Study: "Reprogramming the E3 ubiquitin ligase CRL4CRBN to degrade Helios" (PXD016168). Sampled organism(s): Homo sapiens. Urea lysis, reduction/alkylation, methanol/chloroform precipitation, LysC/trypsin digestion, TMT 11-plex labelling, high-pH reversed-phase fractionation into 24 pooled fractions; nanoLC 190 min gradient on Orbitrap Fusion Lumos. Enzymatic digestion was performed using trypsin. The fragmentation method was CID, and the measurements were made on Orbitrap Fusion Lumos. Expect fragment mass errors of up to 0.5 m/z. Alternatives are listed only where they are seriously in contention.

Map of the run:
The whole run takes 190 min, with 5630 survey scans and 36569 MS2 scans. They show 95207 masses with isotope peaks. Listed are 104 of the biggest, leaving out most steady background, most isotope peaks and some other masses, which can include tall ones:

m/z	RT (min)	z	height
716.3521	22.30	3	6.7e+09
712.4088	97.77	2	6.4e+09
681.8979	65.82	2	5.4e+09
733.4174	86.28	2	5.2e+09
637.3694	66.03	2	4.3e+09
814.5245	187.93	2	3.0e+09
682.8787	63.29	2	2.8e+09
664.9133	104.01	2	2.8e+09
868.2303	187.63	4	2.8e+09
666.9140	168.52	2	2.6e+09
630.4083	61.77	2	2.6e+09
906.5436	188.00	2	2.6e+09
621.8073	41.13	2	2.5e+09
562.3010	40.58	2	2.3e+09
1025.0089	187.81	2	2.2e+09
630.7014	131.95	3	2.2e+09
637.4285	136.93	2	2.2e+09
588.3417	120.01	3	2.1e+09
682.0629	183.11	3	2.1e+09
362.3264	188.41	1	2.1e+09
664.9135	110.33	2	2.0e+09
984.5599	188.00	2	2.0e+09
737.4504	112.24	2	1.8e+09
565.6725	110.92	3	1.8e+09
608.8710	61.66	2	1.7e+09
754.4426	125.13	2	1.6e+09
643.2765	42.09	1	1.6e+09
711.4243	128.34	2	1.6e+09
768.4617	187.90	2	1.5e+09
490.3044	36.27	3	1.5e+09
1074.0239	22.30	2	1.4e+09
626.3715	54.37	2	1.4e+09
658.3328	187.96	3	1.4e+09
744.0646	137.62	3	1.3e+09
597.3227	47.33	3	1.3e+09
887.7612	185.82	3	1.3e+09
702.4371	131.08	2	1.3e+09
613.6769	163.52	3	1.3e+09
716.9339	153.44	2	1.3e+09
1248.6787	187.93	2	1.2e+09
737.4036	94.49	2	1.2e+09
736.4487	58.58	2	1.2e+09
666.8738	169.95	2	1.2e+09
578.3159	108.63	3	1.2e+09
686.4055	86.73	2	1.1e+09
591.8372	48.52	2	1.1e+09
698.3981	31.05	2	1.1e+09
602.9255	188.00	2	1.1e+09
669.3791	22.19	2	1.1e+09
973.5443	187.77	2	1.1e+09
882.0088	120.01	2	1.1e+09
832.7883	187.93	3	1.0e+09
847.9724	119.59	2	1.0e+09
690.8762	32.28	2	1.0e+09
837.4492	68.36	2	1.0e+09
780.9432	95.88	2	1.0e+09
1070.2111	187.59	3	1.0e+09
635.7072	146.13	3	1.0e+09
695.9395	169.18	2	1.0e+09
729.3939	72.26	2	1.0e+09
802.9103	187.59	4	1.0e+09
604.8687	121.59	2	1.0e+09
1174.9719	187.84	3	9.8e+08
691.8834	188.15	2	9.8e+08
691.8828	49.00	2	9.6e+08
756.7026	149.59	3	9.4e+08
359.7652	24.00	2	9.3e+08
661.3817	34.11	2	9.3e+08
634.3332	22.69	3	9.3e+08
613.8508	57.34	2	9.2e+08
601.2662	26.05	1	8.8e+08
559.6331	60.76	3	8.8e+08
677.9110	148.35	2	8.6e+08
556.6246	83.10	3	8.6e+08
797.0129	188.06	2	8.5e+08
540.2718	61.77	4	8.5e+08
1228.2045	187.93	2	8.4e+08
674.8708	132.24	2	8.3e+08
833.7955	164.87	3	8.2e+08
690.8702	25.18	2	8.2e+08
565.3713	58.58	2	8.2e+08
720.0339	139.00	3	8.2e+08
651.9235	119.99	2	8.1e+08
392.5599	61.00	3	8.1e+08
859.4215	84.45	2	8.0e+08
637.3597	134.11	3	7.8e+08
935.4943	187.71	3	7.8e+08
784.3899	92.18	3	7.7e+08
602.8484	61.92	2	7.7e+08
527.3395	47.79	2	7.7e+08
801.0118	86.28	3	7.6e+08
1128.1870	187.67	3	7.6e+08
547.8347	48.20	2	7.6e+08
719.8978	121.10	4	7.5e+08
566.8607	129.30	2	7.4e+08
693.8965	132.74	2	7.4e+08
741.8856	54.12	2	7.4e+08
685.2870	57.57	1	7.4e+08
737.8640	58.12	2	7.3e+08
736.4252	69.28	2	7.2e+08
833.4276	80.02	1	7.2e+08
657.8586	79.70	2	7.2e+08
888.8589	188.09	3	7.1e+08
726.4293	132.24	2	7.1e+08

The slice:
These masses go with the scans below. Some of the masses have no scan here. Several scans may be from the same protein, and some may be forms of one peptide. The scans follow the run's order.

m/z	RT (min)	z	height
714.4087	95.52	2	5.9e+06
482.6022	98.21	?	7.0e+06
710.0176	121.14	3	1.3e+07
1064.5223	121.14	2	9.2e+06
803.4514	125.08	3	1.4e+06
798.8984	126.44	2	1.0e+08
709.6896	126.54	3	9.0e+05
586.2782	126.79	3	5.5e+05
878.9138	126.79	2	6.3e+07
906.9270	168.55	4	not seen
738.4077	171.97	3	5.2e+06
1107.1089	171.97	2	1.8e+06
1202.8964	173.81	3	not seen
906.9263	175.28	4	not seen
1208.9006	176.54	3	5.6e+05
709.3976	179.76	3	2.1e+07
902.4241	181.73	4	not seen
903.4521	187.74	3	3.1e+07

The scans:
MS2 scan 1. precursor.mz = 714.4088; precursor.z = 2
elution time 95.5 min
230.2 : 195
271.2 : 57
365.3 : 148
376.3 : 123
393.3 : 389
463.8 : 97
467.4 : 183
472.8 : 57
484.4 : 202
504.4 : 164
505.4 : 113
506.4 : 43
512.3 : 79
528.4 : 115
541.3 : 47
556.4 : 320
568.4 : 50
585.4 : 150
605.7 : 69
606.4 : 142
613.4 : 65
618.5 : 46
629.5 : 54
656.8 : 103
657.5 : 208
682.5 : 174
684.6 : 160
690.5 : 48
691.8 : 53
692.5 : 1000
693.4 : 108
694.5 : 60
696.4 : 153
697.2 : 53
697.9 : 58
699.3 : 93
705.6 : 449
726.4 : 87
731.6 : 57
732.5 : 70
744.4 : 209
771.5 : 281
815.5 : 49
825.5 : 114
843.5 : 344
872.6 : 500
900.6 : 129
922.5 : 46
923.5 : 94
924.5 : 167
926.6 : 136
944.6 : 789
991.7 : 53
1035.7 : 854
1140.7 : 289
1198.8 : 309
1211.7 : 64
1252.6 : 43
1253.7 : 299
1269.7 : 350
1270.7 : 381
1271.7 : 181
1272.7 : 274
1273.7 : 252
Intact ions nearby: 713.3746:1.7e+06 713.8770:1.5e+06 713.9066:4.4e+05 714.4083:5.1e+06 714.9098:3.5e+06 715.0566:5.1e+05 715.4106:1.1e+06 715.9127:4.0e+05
Assignments: 484.4 -> y4, 585.4 -> y5, 684.6 -> y6, 771.5 -> y7, 872.6 -> y8, 1035.7 -> y9, 393.3 -> b1, 556.4 -> b2, 657.5 -> b3, 744.4 -> b4, 843.5 -> b5, 944.6 -> b6, 1140.7 -> b8, 1253.7 -> b9, 271.2 -> y2-NH3, 467.4 -> y4-NH3, 568.4 -> y5-NH3, 726.4 -> b4-H2O, 825.5 -> b5-H2O, 926.6 -> b6-H2O, 365.3 -> a1, 528.4 -> a2, 629.5 -> a3, 815.5 -> a5, 705.6 -> precursor-H2O^2
Sequences that fit:
#1 [TMT6plex]-YYTSVTPVLR	very high
Source protein: Polypyrimidine tract-binding protein 1 (PTBP1, P26599)

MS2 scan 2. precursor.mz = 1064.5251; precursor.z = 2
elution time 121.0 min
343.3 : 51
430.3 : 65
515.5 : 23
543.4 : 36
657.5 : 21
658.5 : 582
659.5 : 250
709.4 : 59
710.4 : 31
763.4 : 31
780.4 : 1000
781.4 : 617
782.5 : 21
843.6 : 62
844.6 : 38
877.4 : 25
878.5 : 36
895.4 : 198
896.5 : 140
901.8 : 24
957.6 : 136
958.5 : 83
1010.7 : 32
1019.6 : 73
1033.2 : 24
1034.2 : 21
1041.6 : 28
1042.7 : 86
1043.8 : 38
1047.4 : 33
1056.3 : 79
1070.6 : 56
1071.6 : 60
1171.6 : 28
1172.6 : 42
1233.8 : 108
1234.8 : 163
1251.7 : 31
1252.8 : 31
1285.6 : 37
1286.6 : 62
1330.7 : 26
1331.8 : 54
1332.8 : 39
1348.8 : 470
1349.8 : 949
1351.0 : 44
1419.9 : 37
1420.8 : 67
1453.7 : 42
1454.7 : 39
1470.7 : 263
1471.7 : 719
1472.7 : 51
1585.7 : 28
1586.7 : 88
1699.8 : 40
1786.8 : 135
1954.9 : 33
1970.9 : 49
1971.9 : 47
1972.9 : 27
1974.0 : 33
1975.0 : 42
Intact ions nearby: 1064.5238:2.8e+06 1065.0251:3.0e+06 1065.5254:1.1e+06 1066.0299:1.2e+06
Assignments: 709.4 -> y5, 780.4 -> y6, 895.4 -> y7, 1171.6 -> y9, 1285.6 -> y10, 1470.7 -> y12, 1585.7 -> y13, 343.3 -> b1, 430.3 -> b2, 543.4 -> b3, 658.5 -> b4, 843.6 -> b6, 957.6 -> b7, 1070.6 -> b8, 1233.8 -> b9, 1348.8 -> b10, 1419.9 -> b11, 763.4 -> y6-NH3, 877.4 -> y7-H2O, 878.5 -> y7-NH3, 1453.7 -> y12-NH3, 1330.7 -> b10-H2O, 1331.8 -> b10-NH3, 515.5 -> a3, 1042.7 -> a8, 659.5 -> b4+i, 710.4 -> y5+i, 781.4 -> y6+i, 844.6 -> b6+i, 896.5 -> y7+i, 958.5 -> b7+i, 1332.8 -> b10-NH3+i, 1454.7 -> y12-NH3+i
Sequences that fit:
#1 [TMT6plex]-LSLDGQNIYN[Deamidated]AC[Carbamidomethyl]C[Carbamidomethyl]TLR	very high
Source protein: Polypyrimidine tract-binding protein 1 (PTBP1, P26599)

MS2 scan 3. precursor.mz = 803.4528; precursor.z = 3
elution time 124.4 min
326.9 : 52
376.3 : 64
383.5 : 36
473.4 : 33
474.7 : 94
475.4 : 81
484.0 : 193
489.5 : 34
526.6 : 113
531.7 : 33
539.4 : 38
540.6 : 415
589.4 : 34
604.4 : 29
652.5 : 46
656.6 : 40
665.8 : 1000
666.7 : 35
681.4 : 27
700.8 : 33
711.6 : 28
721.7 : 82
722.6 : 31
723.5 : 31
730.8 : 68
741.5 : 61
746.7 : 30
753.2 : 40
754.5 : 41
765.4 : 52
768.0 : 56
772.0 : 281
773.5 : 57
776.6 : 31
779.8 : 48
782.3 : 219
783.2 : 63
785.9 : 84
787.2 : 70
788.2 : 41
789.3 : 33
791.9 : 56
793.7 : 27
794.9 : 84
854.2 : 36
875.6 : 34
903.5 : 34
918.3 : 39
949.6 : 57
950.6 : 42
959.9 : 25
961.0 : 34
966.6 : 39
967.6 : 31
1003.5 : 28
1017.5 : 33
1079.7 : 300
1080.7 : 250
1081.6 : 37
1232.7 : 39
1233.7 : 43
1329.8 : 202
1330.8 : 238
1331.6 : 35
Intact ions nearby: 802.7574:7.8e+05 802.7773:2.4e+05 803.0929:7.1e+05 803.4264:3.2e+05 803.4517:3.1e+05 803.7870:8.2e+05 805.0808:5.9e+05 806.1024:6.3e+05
Assignments: 376.3 -> y1, 489.5 -> y2, 604.4 -> y3, 475.4 -> y6^2, 1232.7 -> y9, 1329.8 -> y10, 665.8 -> y10^2, 652.5 -> b4, 966.6 -> b7, 484.0 -> b7^2, 1079.7 -> b8, 540.6 -> b8^2, 721.7 -> b12-H2O^2 or y11^2, 1080.7 -> b8+i
Sequences that fit:
#1 [TMT6plex]-ATLHLSNIPPSVSEEDLK[TMT6plex]	very high
Source protein: Polypyrimidine tract-binding protein 1 (PTBP1, P26599)

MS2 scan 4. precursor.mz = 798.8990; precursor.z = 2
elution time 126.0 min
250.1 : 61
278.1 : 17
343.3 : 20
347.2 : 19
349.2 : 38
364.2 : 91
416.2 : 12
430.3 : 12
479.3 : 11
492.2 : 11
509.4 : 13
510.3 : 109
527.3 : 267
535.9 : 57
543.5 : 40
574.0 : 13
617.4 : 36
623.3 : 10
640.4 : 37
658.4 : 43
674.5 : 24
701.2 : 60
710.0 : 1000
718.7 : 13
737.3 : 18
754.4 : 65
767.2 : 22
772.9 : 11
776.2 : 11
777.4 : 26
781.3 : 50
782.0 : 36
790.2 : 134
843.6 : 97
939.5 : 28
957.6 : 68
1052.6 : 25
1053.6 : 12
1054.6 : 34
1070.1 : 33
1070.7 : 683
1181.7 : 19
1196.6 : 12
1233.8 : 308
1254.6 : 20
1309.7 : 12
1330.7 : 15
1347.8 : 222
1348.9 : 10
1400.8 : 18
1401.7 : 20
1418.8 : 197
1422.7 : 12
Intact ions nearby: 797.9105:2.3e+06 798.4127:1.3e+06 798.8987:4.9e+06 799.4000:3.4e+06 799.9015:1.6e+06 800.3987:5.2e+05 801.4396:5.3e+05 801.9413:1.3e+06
Compared with scan 2, the neutral mass is about 531.25 Da lighter. The peaks in common include that scan's b2, b3, b4, b6, b7, b8 and b9. Moved by the same mass: scan 2's y7 to 364.2 (y3 here), y9 to 640.4 (y5 here), y10 to 754.4 (y6 here), y12 to 939.5 (y8 here), y13 to 1054.6 (y9 here).
Assignments: 250.1 -> y2, 364.2 -> y3, 527.3 -> y4, 640.4 -> y5, 754.4 -> y6, 939.5 -> y8, 1054.6 -> y9, 1254.6 -> y11, 430.3 -> b2, 543.5 -> b3, 658.4 -> b4, 843.6 -> b6, 957.6 -> b7, 1070.7 -> b8, 1233.8 -> b9, 1347.8 -> b10, 1418.8 -> b11, 510.3 -> y4-NH3, 1052.6 -> b8-H2O, 1400.8 -> b11-H2O, 1401.7 -> b11-NH3, 790.2 -> precursor-H2O^2, 1348.9 -> b10+i
Sequences that fit:
#1 [TMT6plex]-LSLDGQNIYNAC[Carbamidomethyl]	very high
Source protein: Polypyrimidine tract-binding protein 1 (PTBP1, P26599)

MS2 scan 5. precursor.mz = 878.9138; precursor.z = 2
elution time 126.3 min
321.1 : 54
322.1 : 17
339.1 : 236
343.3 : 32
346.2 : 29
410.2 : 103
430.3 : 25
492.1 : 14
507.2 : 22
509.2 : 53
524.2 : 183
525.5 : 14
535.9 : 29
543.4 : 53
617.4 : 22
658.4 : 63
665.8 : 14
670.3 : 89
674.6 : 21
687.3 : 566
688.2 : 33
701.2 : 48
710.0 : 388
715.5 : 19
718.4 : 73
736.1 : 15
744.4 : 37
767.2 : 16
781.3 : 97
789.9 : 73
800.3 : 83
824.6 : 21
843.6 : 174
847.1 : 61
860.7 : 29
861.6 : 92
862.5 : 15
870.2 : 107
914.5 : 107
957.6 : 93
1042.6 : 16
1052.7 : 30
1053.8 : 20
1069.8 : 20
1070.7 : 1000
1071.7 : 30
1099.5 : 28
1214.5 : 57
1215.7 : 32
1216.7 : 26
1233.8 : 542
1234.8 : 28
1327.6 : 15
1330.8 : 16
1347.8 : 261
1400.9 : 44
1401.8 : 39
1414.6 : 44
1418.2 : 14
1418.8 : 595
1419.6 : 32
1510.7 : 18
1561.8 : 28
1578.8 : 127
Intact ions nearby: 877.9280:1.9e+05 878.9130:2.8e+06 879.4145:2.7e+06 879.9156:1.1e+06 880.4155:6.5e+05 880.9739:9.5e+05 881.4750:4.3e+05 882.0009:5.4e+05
Relative to scan 4, this peptide measures about 160.03 Da heavier. Shared peaks include scan 4's b3, b4, b6, b7, b8, b9, b10 and b11. Shifted by that mass: scan 4's y2 to 410.2 (y3 here), y3 to 524.2 (y4 here), y4 to 687.3 (y5 here), y5 to 800.3 (y6 here), y6 to 914.5 (y7 here).
Assignments: 339.1 -> y2, 410.2 -> y3, 524.2 -> y4, 687.3 -> y5, 800.3 -> y6, 914.5 -> y7, 1099.5 -> y9, 1214.5 -> y10, 1327.6 -> y11, 1414.6 -> y12, 343.3 -> b1, 430.3 -> b2, 543.4 -> b3, 658.4 -> b4, 715.5 -> b5, 843.6 -> b6, 957.6 -> b7, 1070.7 -> b8, 1233.8 -> b9, 1347.8 -> b10, 1418.8 -> b11, 1578.8 -> b12, 321.1 -> y2-H2O, 507.2 -> y4-NH3, 670.3 -> y5-NH3, 525.5 -> b3-H2O, 1052.7 -> b8-H2O, 1400.9 -> b11-H2O, 1561.8 -> b12-NH3, 870.2 -> precursor-H2O^2, 688.2 -> y5+i, 1071.7 -> b8+i, 1234.8 -> b9+i, 1419.6 -> b11+i
Sequences that fit:
#1 [TMT6plex]-LSLDGQNIYNAC[Carbamidomethyl]C[Carbamidomethyl]	very high
Source protein: Polypyrimidine tract-binding protein 1 (PTBP1, P26599)

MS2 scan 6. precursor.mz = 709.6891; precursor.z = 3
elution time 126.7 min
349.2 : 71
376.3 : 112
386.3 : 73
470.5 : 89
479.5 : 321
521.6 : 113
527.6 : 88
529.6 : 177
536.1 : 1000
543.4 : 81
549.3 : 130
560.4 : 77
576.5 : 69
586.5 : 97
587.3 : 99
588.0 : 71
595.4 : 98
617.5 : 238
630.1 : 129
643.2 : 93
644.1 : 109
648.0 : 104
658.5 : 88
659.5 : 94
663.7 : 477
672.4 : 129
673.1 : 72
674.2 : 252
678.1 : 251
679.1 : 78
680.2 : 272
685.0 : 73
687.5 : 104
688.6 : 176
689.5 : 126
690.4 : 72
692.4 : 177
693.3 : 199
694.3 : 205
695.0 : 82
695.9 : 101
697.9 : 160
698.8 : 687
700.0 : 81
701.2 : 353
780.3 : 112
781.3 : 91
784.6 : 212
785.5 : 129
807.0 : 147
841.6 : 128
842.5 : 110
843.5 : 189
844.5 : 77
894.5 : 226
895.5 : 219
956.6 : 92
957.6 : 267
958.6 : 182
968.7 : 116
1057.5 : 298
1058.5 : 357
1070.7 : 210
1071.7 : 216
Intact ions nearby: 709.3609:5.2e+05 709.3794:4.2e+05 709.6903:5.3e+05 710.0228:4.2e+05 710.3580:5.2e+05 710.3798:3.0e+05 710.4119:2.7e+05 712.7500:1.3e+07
Relative to scan 2, this peptide measures about 0.99 Da lighter. Shared peaks include that scan's b3, b4, b6, b7, b8 and y6.
Assignments: 549.3 -> y4, 780.3 -> y6, 894.5 -> y7, 1057.5 -> y8, 529.6 -> y8^2, 543.4 -> b3, 658.5 -> b4, 843.5 -> b6, 957.6 -> b7, 479.5 -> b7^2, 1070.7 -> b8, 536.1 -> b8^2, 617.5 -> b9^2, 701.2 -> b11-H2O^2, 687.5 -> a5, 844.5 -> b6+i, 958.6 -> b7+i
Sequences that fit:
#1 [TMT6plex]-LSLDGQNIYNAC[Carbamidomethyl]C[Carbamidomethyl]TLR	very high
Source protein: Polypyrimidine tract-binding protein 1 (PTBP1, P26599)

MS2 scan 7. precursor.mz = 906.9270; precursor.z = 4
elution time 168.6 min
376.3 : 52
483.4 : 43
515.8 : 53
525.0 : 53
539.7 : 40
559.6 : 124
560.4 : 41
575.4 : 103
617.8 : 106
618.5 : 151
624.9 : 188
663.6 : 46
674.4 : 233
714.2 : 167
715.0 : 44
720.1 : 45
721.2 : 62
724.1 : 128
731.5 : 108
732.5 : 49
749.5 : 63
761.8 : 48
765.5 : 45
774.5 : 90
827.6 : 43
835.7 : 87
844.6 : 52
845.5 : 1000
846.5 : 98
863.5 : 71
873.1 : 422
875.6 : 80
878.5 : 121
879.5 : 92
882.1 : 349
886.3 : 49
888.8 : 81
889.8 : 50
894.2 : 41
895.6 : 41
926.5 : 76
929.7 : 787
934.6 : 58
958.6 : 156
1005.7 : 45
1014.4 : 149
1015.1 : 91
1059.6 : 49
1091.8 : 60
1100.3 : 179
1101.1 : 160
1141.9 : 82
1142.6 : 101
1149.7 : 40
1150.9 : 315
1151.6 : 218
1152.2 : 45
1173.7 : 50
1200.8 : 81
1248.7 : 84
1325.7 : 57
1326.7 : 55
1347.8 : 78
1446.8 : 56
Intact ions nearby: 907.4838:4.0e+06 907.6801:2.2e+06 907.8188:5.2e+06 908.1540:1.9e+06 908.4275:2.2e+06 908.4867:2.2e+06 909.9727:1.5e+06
Assignments: 376.3 -> y1, 749.5 -> y5, 863.5 -> y6, 934.6 -> y7, 835.7 -> y15^2, 1014.4 -> y18^2, 1100.3 -> y20^2, 1150.9 -> y21^2, 618.5 -> b4, 731.5 -> b5, 878.5 -> b6, 1325.7 -> b10, 714.2 -> b11^2, 674.4 -> y4-H2O, 845.5 -> y6-H2O, 1347.8 -> y12-NH3, 846.5 -> y6-H2O+i, 1326.7 -> b10+i
Sequences that fit:
#1 [TMT6plex]-GSDELFSTC[Carbamidomethyl]VTN[Deamidated]GPFIMSSNSASAANGNDSK[TMT6plex]	very low
#2 [TMT6plex]-GSDELFSTC[Carbamidomethyl]VTNGPFIMSSN[Deamidated]SASAANGNDSK[TMT6plex]	very low
The site of the modification is ambiguous.
Source protein: Polypyrimidine tract-binding protein 1 (PTBP1, P26599), if the peptide is right

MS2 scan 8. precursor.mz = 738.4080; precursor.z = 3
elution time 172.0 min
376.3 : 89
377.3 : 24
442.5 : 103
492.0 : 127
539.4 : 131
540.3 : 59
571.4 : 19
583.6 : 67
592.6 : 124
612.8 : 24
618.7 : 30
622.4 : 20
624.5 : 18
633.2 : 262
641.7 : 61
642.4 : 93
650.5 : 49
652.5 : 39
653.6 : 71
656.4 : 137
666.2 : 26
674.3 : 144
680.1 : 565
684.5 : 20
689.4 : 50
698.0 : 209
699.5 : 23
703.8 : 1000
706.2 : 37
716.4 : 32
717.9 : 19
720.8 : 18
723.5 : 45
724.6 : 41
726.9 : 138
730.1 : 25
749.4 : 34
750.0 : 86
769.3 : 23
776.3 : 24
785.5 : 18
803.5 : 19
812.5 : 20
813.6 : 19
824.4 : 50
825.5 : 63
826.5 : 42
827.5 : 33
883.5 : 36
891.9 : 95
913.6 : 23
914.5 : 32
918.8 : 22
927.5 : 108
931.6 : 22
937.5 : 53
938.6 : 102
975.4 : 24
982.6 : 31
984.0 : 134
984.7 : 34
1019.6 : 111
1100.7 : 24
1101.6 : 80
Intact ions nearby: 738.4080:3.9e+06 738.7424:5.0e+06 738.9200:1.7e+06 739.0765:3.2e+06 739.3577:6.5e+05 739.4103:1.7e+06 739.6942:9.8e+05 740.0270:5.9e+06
Assignments: 716.4 -> y8, 931.6 -> y10, 684.5 -> b5, 812.5 -> b6, 883.5 -> b7, 442.5 -> b7^2, 982.6 -> b8, 492.0 -> b8^2, 592.6 -> b10^2, 891.9 -> b16^2, 984.0 -> b18^2, 656.4 -> a5
Sequences that fit:
#1 [TMT6plex]-AQAALQAVNSVQSGNLALAAS	high
Source protein: Polypyrimidine tract-binding protein 1 (PTBP1, P26599)

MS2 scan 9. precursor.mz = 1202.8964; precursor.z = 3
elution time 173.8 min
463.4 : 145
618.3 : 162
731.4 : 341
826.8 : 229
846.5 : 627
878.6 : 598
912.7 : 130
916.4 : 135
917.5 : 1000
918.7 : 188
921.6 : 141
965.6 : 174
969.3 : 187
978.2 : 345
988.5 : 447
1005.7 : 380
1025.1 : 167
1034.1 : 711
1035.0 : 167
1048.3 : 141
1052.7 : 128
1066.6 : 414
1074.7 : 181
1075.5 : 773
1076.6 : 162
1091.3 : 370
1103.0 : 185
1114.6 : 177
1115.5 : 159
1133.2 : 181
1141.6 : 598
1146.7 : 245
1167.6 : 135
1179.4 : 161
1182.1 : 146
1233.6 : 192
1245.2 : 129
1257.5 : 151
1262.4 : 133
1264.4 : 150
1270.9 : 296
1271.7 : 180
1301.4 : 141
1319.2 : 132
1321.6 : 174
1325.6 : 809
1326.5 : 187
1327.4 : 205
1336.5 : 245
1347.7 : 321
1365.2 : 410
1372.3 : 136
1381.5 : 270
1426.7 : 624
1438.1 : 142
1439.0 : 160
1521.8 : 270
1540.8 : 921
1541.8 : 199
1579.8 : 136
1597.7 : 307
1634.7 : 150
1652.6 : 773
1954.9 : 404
Assignments: 463.4 -> y2, 846.5 -> y6, 917.5 -> y7, 988.5 -> y8, 1075.5 -> y9, 1146.7 -> y10, 1233.6 -> y11, 1347.7 -> y12, 1521.8 -> y14, 826.8 -> y15^2, 1005.7 -> y18^2, 1034.1 -> y19^2, 1091.3 -> y20^2, 1141.6 -> y21^2, 1270.9 -> y23^2, 1321.6 -> y24^2, 1365.2 -> y25^2, 1439.0 -> y26^2, 618.3 -> b4, 731.4 -> b5, 878.6 -> b6, 965.6 -> b7, 1066.6 -> b8, 1325.6 -> b10, 1426.7 -> b11, 1540.8 -> b12, 1597.7 -> b13, 921.6 -> b15^2, 1954.9 -> b16, 978.2 -> b16^2, 1381.5 -> b25^2, 1438.1 -> b26^2, 1025.1 -> y19-H2O^2, 1182.1 -> y22-H2O^2, 1579.8 -> b13-H2O, 912.7 -> b15-H2O^2, 1301.4 -> b23-H2O^2, 1372.3 -> b25-H2O^2, 918.7 -> y7+i, 1076.6 -> y9+i, 1326.5 -> b10+i, 1541.8 -> b12+i
Sequences that fit:
#1 [TMT6plex]-GSDELFSTC[Carbamidomethyl]VTNGPFIMSSNSASAANGN[Ammonia-loss]DSK[TMT6plex]	low
#2 [TMT6plex]-GSDELFSTC[Carbamidomethyl]VTNGPFIMSSNSASAAN[Ammonia-loss]GNDSK[TMT6plex]	very low
The site of the modification is ambiguous.
Source protein: Polypyrimidine tract-binding protein 1 (PTBP1, P26599), if the peptide is right

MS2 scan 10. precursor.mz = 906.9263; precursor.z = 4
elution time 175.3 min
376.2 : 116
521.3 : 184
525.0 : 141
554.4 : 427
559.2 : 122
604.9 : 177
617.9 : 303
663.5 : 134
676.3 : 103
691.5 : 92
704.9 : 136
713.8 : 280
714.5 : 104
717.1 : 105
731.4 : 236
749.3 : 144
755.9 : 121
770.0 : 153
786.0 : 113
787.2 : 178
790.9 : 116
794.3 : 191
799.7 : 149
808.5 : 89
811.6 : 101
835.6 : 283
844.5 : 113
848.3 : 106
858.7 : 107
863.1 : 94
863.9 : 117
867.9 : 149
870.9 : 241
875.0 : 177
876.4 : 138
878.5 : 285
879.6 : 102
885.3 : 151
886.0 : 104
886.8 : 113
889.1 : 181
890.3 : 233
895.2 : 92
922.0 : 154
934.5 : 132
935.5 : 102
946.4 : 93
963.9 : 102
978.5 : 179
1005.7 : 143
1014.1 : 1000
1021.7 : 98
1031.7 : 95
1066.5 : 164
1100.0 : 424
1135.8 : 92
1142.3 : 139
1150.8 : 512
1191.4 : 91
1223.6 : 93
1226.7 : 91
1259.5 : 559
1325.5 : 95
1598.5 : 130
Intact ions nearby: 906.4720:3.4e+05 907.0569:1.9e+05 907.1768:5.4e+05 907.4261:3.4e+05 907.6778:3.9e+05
Assignments: 376.2 -> y1, 749.3 -> y5, 934.5 -> y7, 770.0 -> y14^2, 835.6 -> y15^2, 1014.1 -> y18^2, 1100.0 -> y20^2, 1150.8 -> y21^2, 731.4 -> b5, 878.5 -> b6, 1066.5 -> b8, 1226.7 -> b9, 1325.5 -> b10, 1598.5 -> b13, 922.0 -> b15^2, 978.5 -> b16^2, 1005.7 -> y8 or y18-NH3^2, 879.6 -> b6+i
Sequences that fit:
#1 [TMT6plex]-GSDELFSTC[Carbamidomethyl]VTN[Deamidated]GPFIMSSNSASAANGNDSK[TMT6plex]	high
Source protein: Polypyrimidine tract-binding protein 1 (PTBP1, P26599)

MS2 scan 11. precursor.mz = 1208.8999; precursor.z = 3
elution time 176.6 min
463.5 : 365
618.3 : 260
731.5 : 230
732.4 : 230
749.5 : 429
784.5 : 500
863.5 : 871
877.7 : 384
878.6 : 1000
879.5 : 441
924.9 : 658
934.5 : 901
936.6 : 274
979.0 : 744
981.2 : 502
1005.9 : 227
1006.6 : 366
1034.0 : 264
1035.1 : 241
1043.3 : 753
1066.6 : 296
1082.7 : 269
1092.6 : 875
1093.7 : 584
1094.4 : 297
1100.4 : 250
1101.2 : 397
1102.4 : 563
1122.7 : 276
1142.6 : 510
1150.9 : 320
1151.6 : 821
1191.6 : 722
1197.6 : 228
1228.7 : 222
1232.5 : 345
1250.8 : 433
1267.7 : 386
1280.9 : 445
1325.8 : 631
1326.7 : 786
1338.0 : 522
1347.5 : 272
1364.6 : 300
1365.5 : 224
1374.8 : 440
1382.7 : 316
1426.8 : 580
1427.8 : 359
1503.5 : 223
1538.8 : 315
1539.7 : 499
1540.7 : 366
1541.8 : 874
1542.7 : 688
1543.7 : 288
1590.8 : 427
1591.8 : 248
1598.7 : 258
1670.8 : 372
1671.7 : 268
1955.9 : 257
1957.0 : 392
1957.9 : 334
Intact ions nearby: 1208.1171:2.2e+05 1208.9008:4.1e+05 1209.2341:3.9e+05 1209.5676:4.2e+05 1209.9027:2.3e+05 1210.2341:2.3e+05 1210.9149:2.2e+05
Same neutral mass as scan 10, at another charge. Recurring here: that scan's b6, b8, b10, b13, y5, y7, y20^2 and y21^2.
Assignments: 463.5 -> y2, 749.5 -> y5, 863.5 -> y6, 934.5 -> y7, 1092.6 -> y9, 1250.8 -> y11, 1364.6 -> y12, 1538.8 -> y14, 1100.4 -> y20^2, 1150.9 -> y21^2, 618.3 -> b4, 731.5 -> b5, 878.6 -> b6, 1066.6 -> b8, 1325.8 -> b10, 1426.8 -> b11, 1541.8 -> b12, 1598.7 -> b13, 1955.9 -> b16, 1005.9 -> y18-NH3^2 or y8, 1034.0 -> y19-H2O^2 or y19-NH3^2, 879.5 -> b6+i, 1093.7 -> y9+i, 1365.5 -> y12+i, 1427.8 -> b11+i, 1542.7 -> b12+i
Sequences that fit:
#1 [TMT6plex]-GSDELFSTC[Carbamidomethyl]VTN[Deamidated]GPFIMSSNSASAANGNDSK[TMT6plex]	high
Source protein: Polypyrimidine tract-binding protein 1 (PTBP1, P26599)

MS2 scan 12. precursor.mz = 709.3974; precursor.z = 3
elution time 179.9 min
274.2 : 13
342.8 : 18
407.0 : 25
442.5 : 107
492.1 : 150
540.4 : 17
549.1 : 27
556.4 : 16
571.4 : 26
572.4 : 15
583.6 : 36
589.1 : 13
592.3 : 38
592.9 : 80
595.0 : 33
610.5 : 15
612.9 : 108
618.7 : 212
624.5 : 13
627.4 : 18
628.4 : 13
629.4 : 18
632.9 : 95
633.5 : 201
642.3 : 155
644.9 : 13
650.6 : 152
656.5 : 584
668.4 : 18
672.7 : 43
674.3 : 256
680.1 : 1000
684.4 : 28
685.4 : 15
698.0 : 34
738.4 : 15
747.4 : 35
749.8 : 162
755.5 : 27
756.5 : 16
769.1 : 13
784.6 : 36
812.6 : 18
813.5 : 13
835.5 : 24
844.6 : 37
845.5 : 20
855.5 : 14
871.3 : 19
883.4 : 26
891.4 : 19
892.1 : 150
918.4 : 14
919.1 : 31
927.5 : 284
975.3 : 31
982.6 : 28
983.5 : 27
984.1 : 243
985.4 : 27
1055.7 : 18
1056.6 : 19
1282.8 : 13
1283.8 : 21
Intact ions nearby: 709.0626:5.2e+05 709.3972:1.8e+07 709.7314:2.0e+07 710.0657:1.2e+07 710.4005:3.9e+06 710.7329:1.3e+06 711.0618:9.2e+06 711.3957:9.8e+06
Against scan 8, the neutral mass is about 87.03 Da lighter. Recurring here: that scan's b5, b7, b7^2, b8, b8^2 and b10^2. Moved by the same mass: that scan's y10 to 844.6 (y9 here).
Assignments: 844.6 -> y9, 571.4 -> b4, 684.4 -> b5, 883.4 -> b7, 442.5 -> b7^2, 982.6 -> b8, 492.1 -> b8^2, 592.3 -> b10^2, 642.3 -> b11^2, 749.8 -> b13^2, 632.9 -> b11-H2O^2, 656.5 -> a5, 685.4 -> b5+i, 845.5 -> y9+i
Sequences that fit:
#1 [TMT6plex]-AQAALQAVNSVQSGNLALAA	high
Source protein: Polypyrimidine tract-binding protein 1 (PTBP1, P26599)

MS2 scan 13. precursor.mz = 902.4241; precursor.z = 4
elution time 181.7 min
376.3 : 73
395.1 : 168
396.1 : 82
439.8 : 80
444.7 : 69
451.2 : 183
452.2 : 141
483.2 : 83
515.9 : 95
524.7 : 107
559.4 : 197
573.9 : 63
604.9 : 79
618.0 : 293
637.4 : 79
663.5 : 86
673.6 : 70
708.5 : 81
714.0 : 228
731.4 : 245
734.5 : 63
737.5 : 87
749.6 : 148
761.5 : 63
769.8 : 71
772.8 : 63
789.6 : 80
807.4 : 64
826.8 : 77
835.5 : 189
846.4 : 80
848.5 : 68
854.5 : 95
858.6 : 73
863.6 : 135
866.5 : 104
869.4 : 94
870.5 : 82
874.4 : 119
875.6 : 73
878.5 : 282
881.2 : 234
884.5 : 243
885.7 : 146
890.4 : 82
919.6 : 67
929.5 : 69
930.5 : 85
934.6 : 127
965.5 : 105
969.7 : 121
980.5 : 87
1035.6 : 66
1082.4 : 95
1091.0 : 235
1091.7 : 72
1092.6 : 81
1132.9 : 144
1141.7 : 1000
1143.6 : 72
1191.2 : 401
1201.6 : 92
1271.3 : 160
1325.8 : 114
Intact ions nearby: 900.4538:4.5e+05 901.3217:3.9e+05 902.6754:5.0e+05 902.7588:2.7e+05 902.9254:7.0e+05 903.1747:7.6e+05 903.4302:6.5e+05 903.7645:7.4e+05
Compared with scan 10, this peptide measures about 18.01 Da lighter. Recurring here: scan 10's b5, b6, b10, y1, y5, y7 and y15^2. Shifted by that mass, divided by the ion's charge: scan 10's b16^2 to 969.7, y20^2 to 1091.0, y21^2 to 1141.7.
Assignments: 376.3 -> y1, 749.6 -> y5, 863.6 -> y6, 934.6 -> y7, 1092.6 -> y9, 835.5 -> y15^2, 1091.0 -> y20^2, 1141.7 -> y21^2, 1191.2 -> y22^2, 1271.3 -> y23^2, 731.4 -> b5, 878.5 -> b6, 1325.8 -> b10, 969.7 -> b16^2, 965.5 -> b7 or y17^2
Sequences that fit:
#1 [TMT6plex]-GSDELFSTC[Carbamidomethyl]VTN[Ammonia-loss]GPFIMSSNSASAANGNDSK[TMT6plex]	low
#2 [TMT6plex]-GSDELFSTC[Carbamidomethyl]VTNGPFIMSSN[Ammonia-loss]SASAANGNDSK[TMT6plex]	very low
The site of the modification is ambiguous.
Source protein: Polypyrimidine tract-binding protein 1 (PTBP1, P26599), if the peptide is right

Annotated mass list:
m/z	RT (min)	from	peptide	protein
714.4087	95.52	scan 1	[TMT6plex]-YYTSVTPVLR	PTBP1
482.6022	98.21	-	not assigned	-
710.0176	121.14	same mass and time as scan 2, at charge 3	[TMT6plex]-LSLDGQNIYN[Deamidated]AC[Carbamidomethyl]C[Carbamidomethyl]TLR	PTBP1
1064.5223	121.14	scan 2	[TMT6plex]-LSLDGQNIYN[Deamidated]AC[Carbamidomethyl]C[Carbamidomethyl]TLR	PTBP1
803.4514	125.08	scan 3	[TMT6plex]-ATLHLSNIPPSVSEEDLK[TMT6plex]	PTBP1
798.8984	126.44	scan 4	[TMT6plex]-LSLDGQNIYNAC[Carbamidomethyl]	PTBP1
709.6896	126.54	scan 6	[TMT6plex]-LSLDGQNIYNAC[Carbamidomethyl]C[Carbamidomethyl]TLR	PTBP1
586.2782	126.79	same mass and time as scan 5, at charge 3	[TMT6plex]-LSLDGQNIYNAC[Carbamidomethyl]C[Carbamidomethyl]	PTBP1
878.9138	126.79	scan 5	[TMT6plex]-LSLDGQNIYNAC[Carbamidomethyl]C[Carbamidomethyl]	PTBP1
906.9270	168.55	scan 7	[TMT6plex]-GSDELFSTC[Carbamidomethyl]VTN[Deamidated]GPFIMSSNSASAANGNDSK[TMT6plex] (only a guess)	PTBP1, if the peptide is right
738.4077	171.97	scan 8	[TMT6plex]-AQAALQAVNSVQSGNLALAAS	PTBP1
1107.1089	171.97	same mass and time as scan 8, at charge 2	[TMT6plex]-AQAALQAVNSVQSGNLALAAS	PTBP1
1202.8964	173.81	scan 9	[TMT6plex]-GSDELFSTC[Carbamidomethyl]VTNGPFIMSSNSASAANGN[Ammonia-loss]DSK[TMT6plex] (uncertain)	PTBP1, if the peptide is right
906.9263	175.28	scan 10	[TMT6plex]-GSDELFSTC[Carbamidomethyl]VTN[Deamidated]GPFIMSSNSASAANGNDSK[TMT6plex]	PTBP1
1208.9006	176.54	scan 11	[TMT6plex]-GSDELFSTC[Carbamidomethyl]VTN[Deamidated]GPFIMSSNSASAANGNDSK[TMT6plex]	PTBP1
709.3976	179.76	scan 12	[TMT6plex]-AQAALQAVNSVQSGNLALAA	PTBP1
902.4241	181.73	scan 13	[TMT6plex]-GSDELFSTC[Carbamidomethyl]VTN[Ammonia-loss]GPFIMSSNSASAANGNDSK[TMT6plex] (uncertain)	PTBP1, if the peptide is right
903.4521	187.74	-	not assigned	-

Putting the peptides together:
- Scans 1, 2, 3, 4, 5, 6, 8, 10, 11 and 12: 8 peptides of Polypyrimidine tract-binding protein 1 (PTBP1, P26599). These scans cover residues 15-45, 113-122, 147-167, 239-254 and 480-497 of its 557 residues. Scans 7, 9 and 13 may belong here too.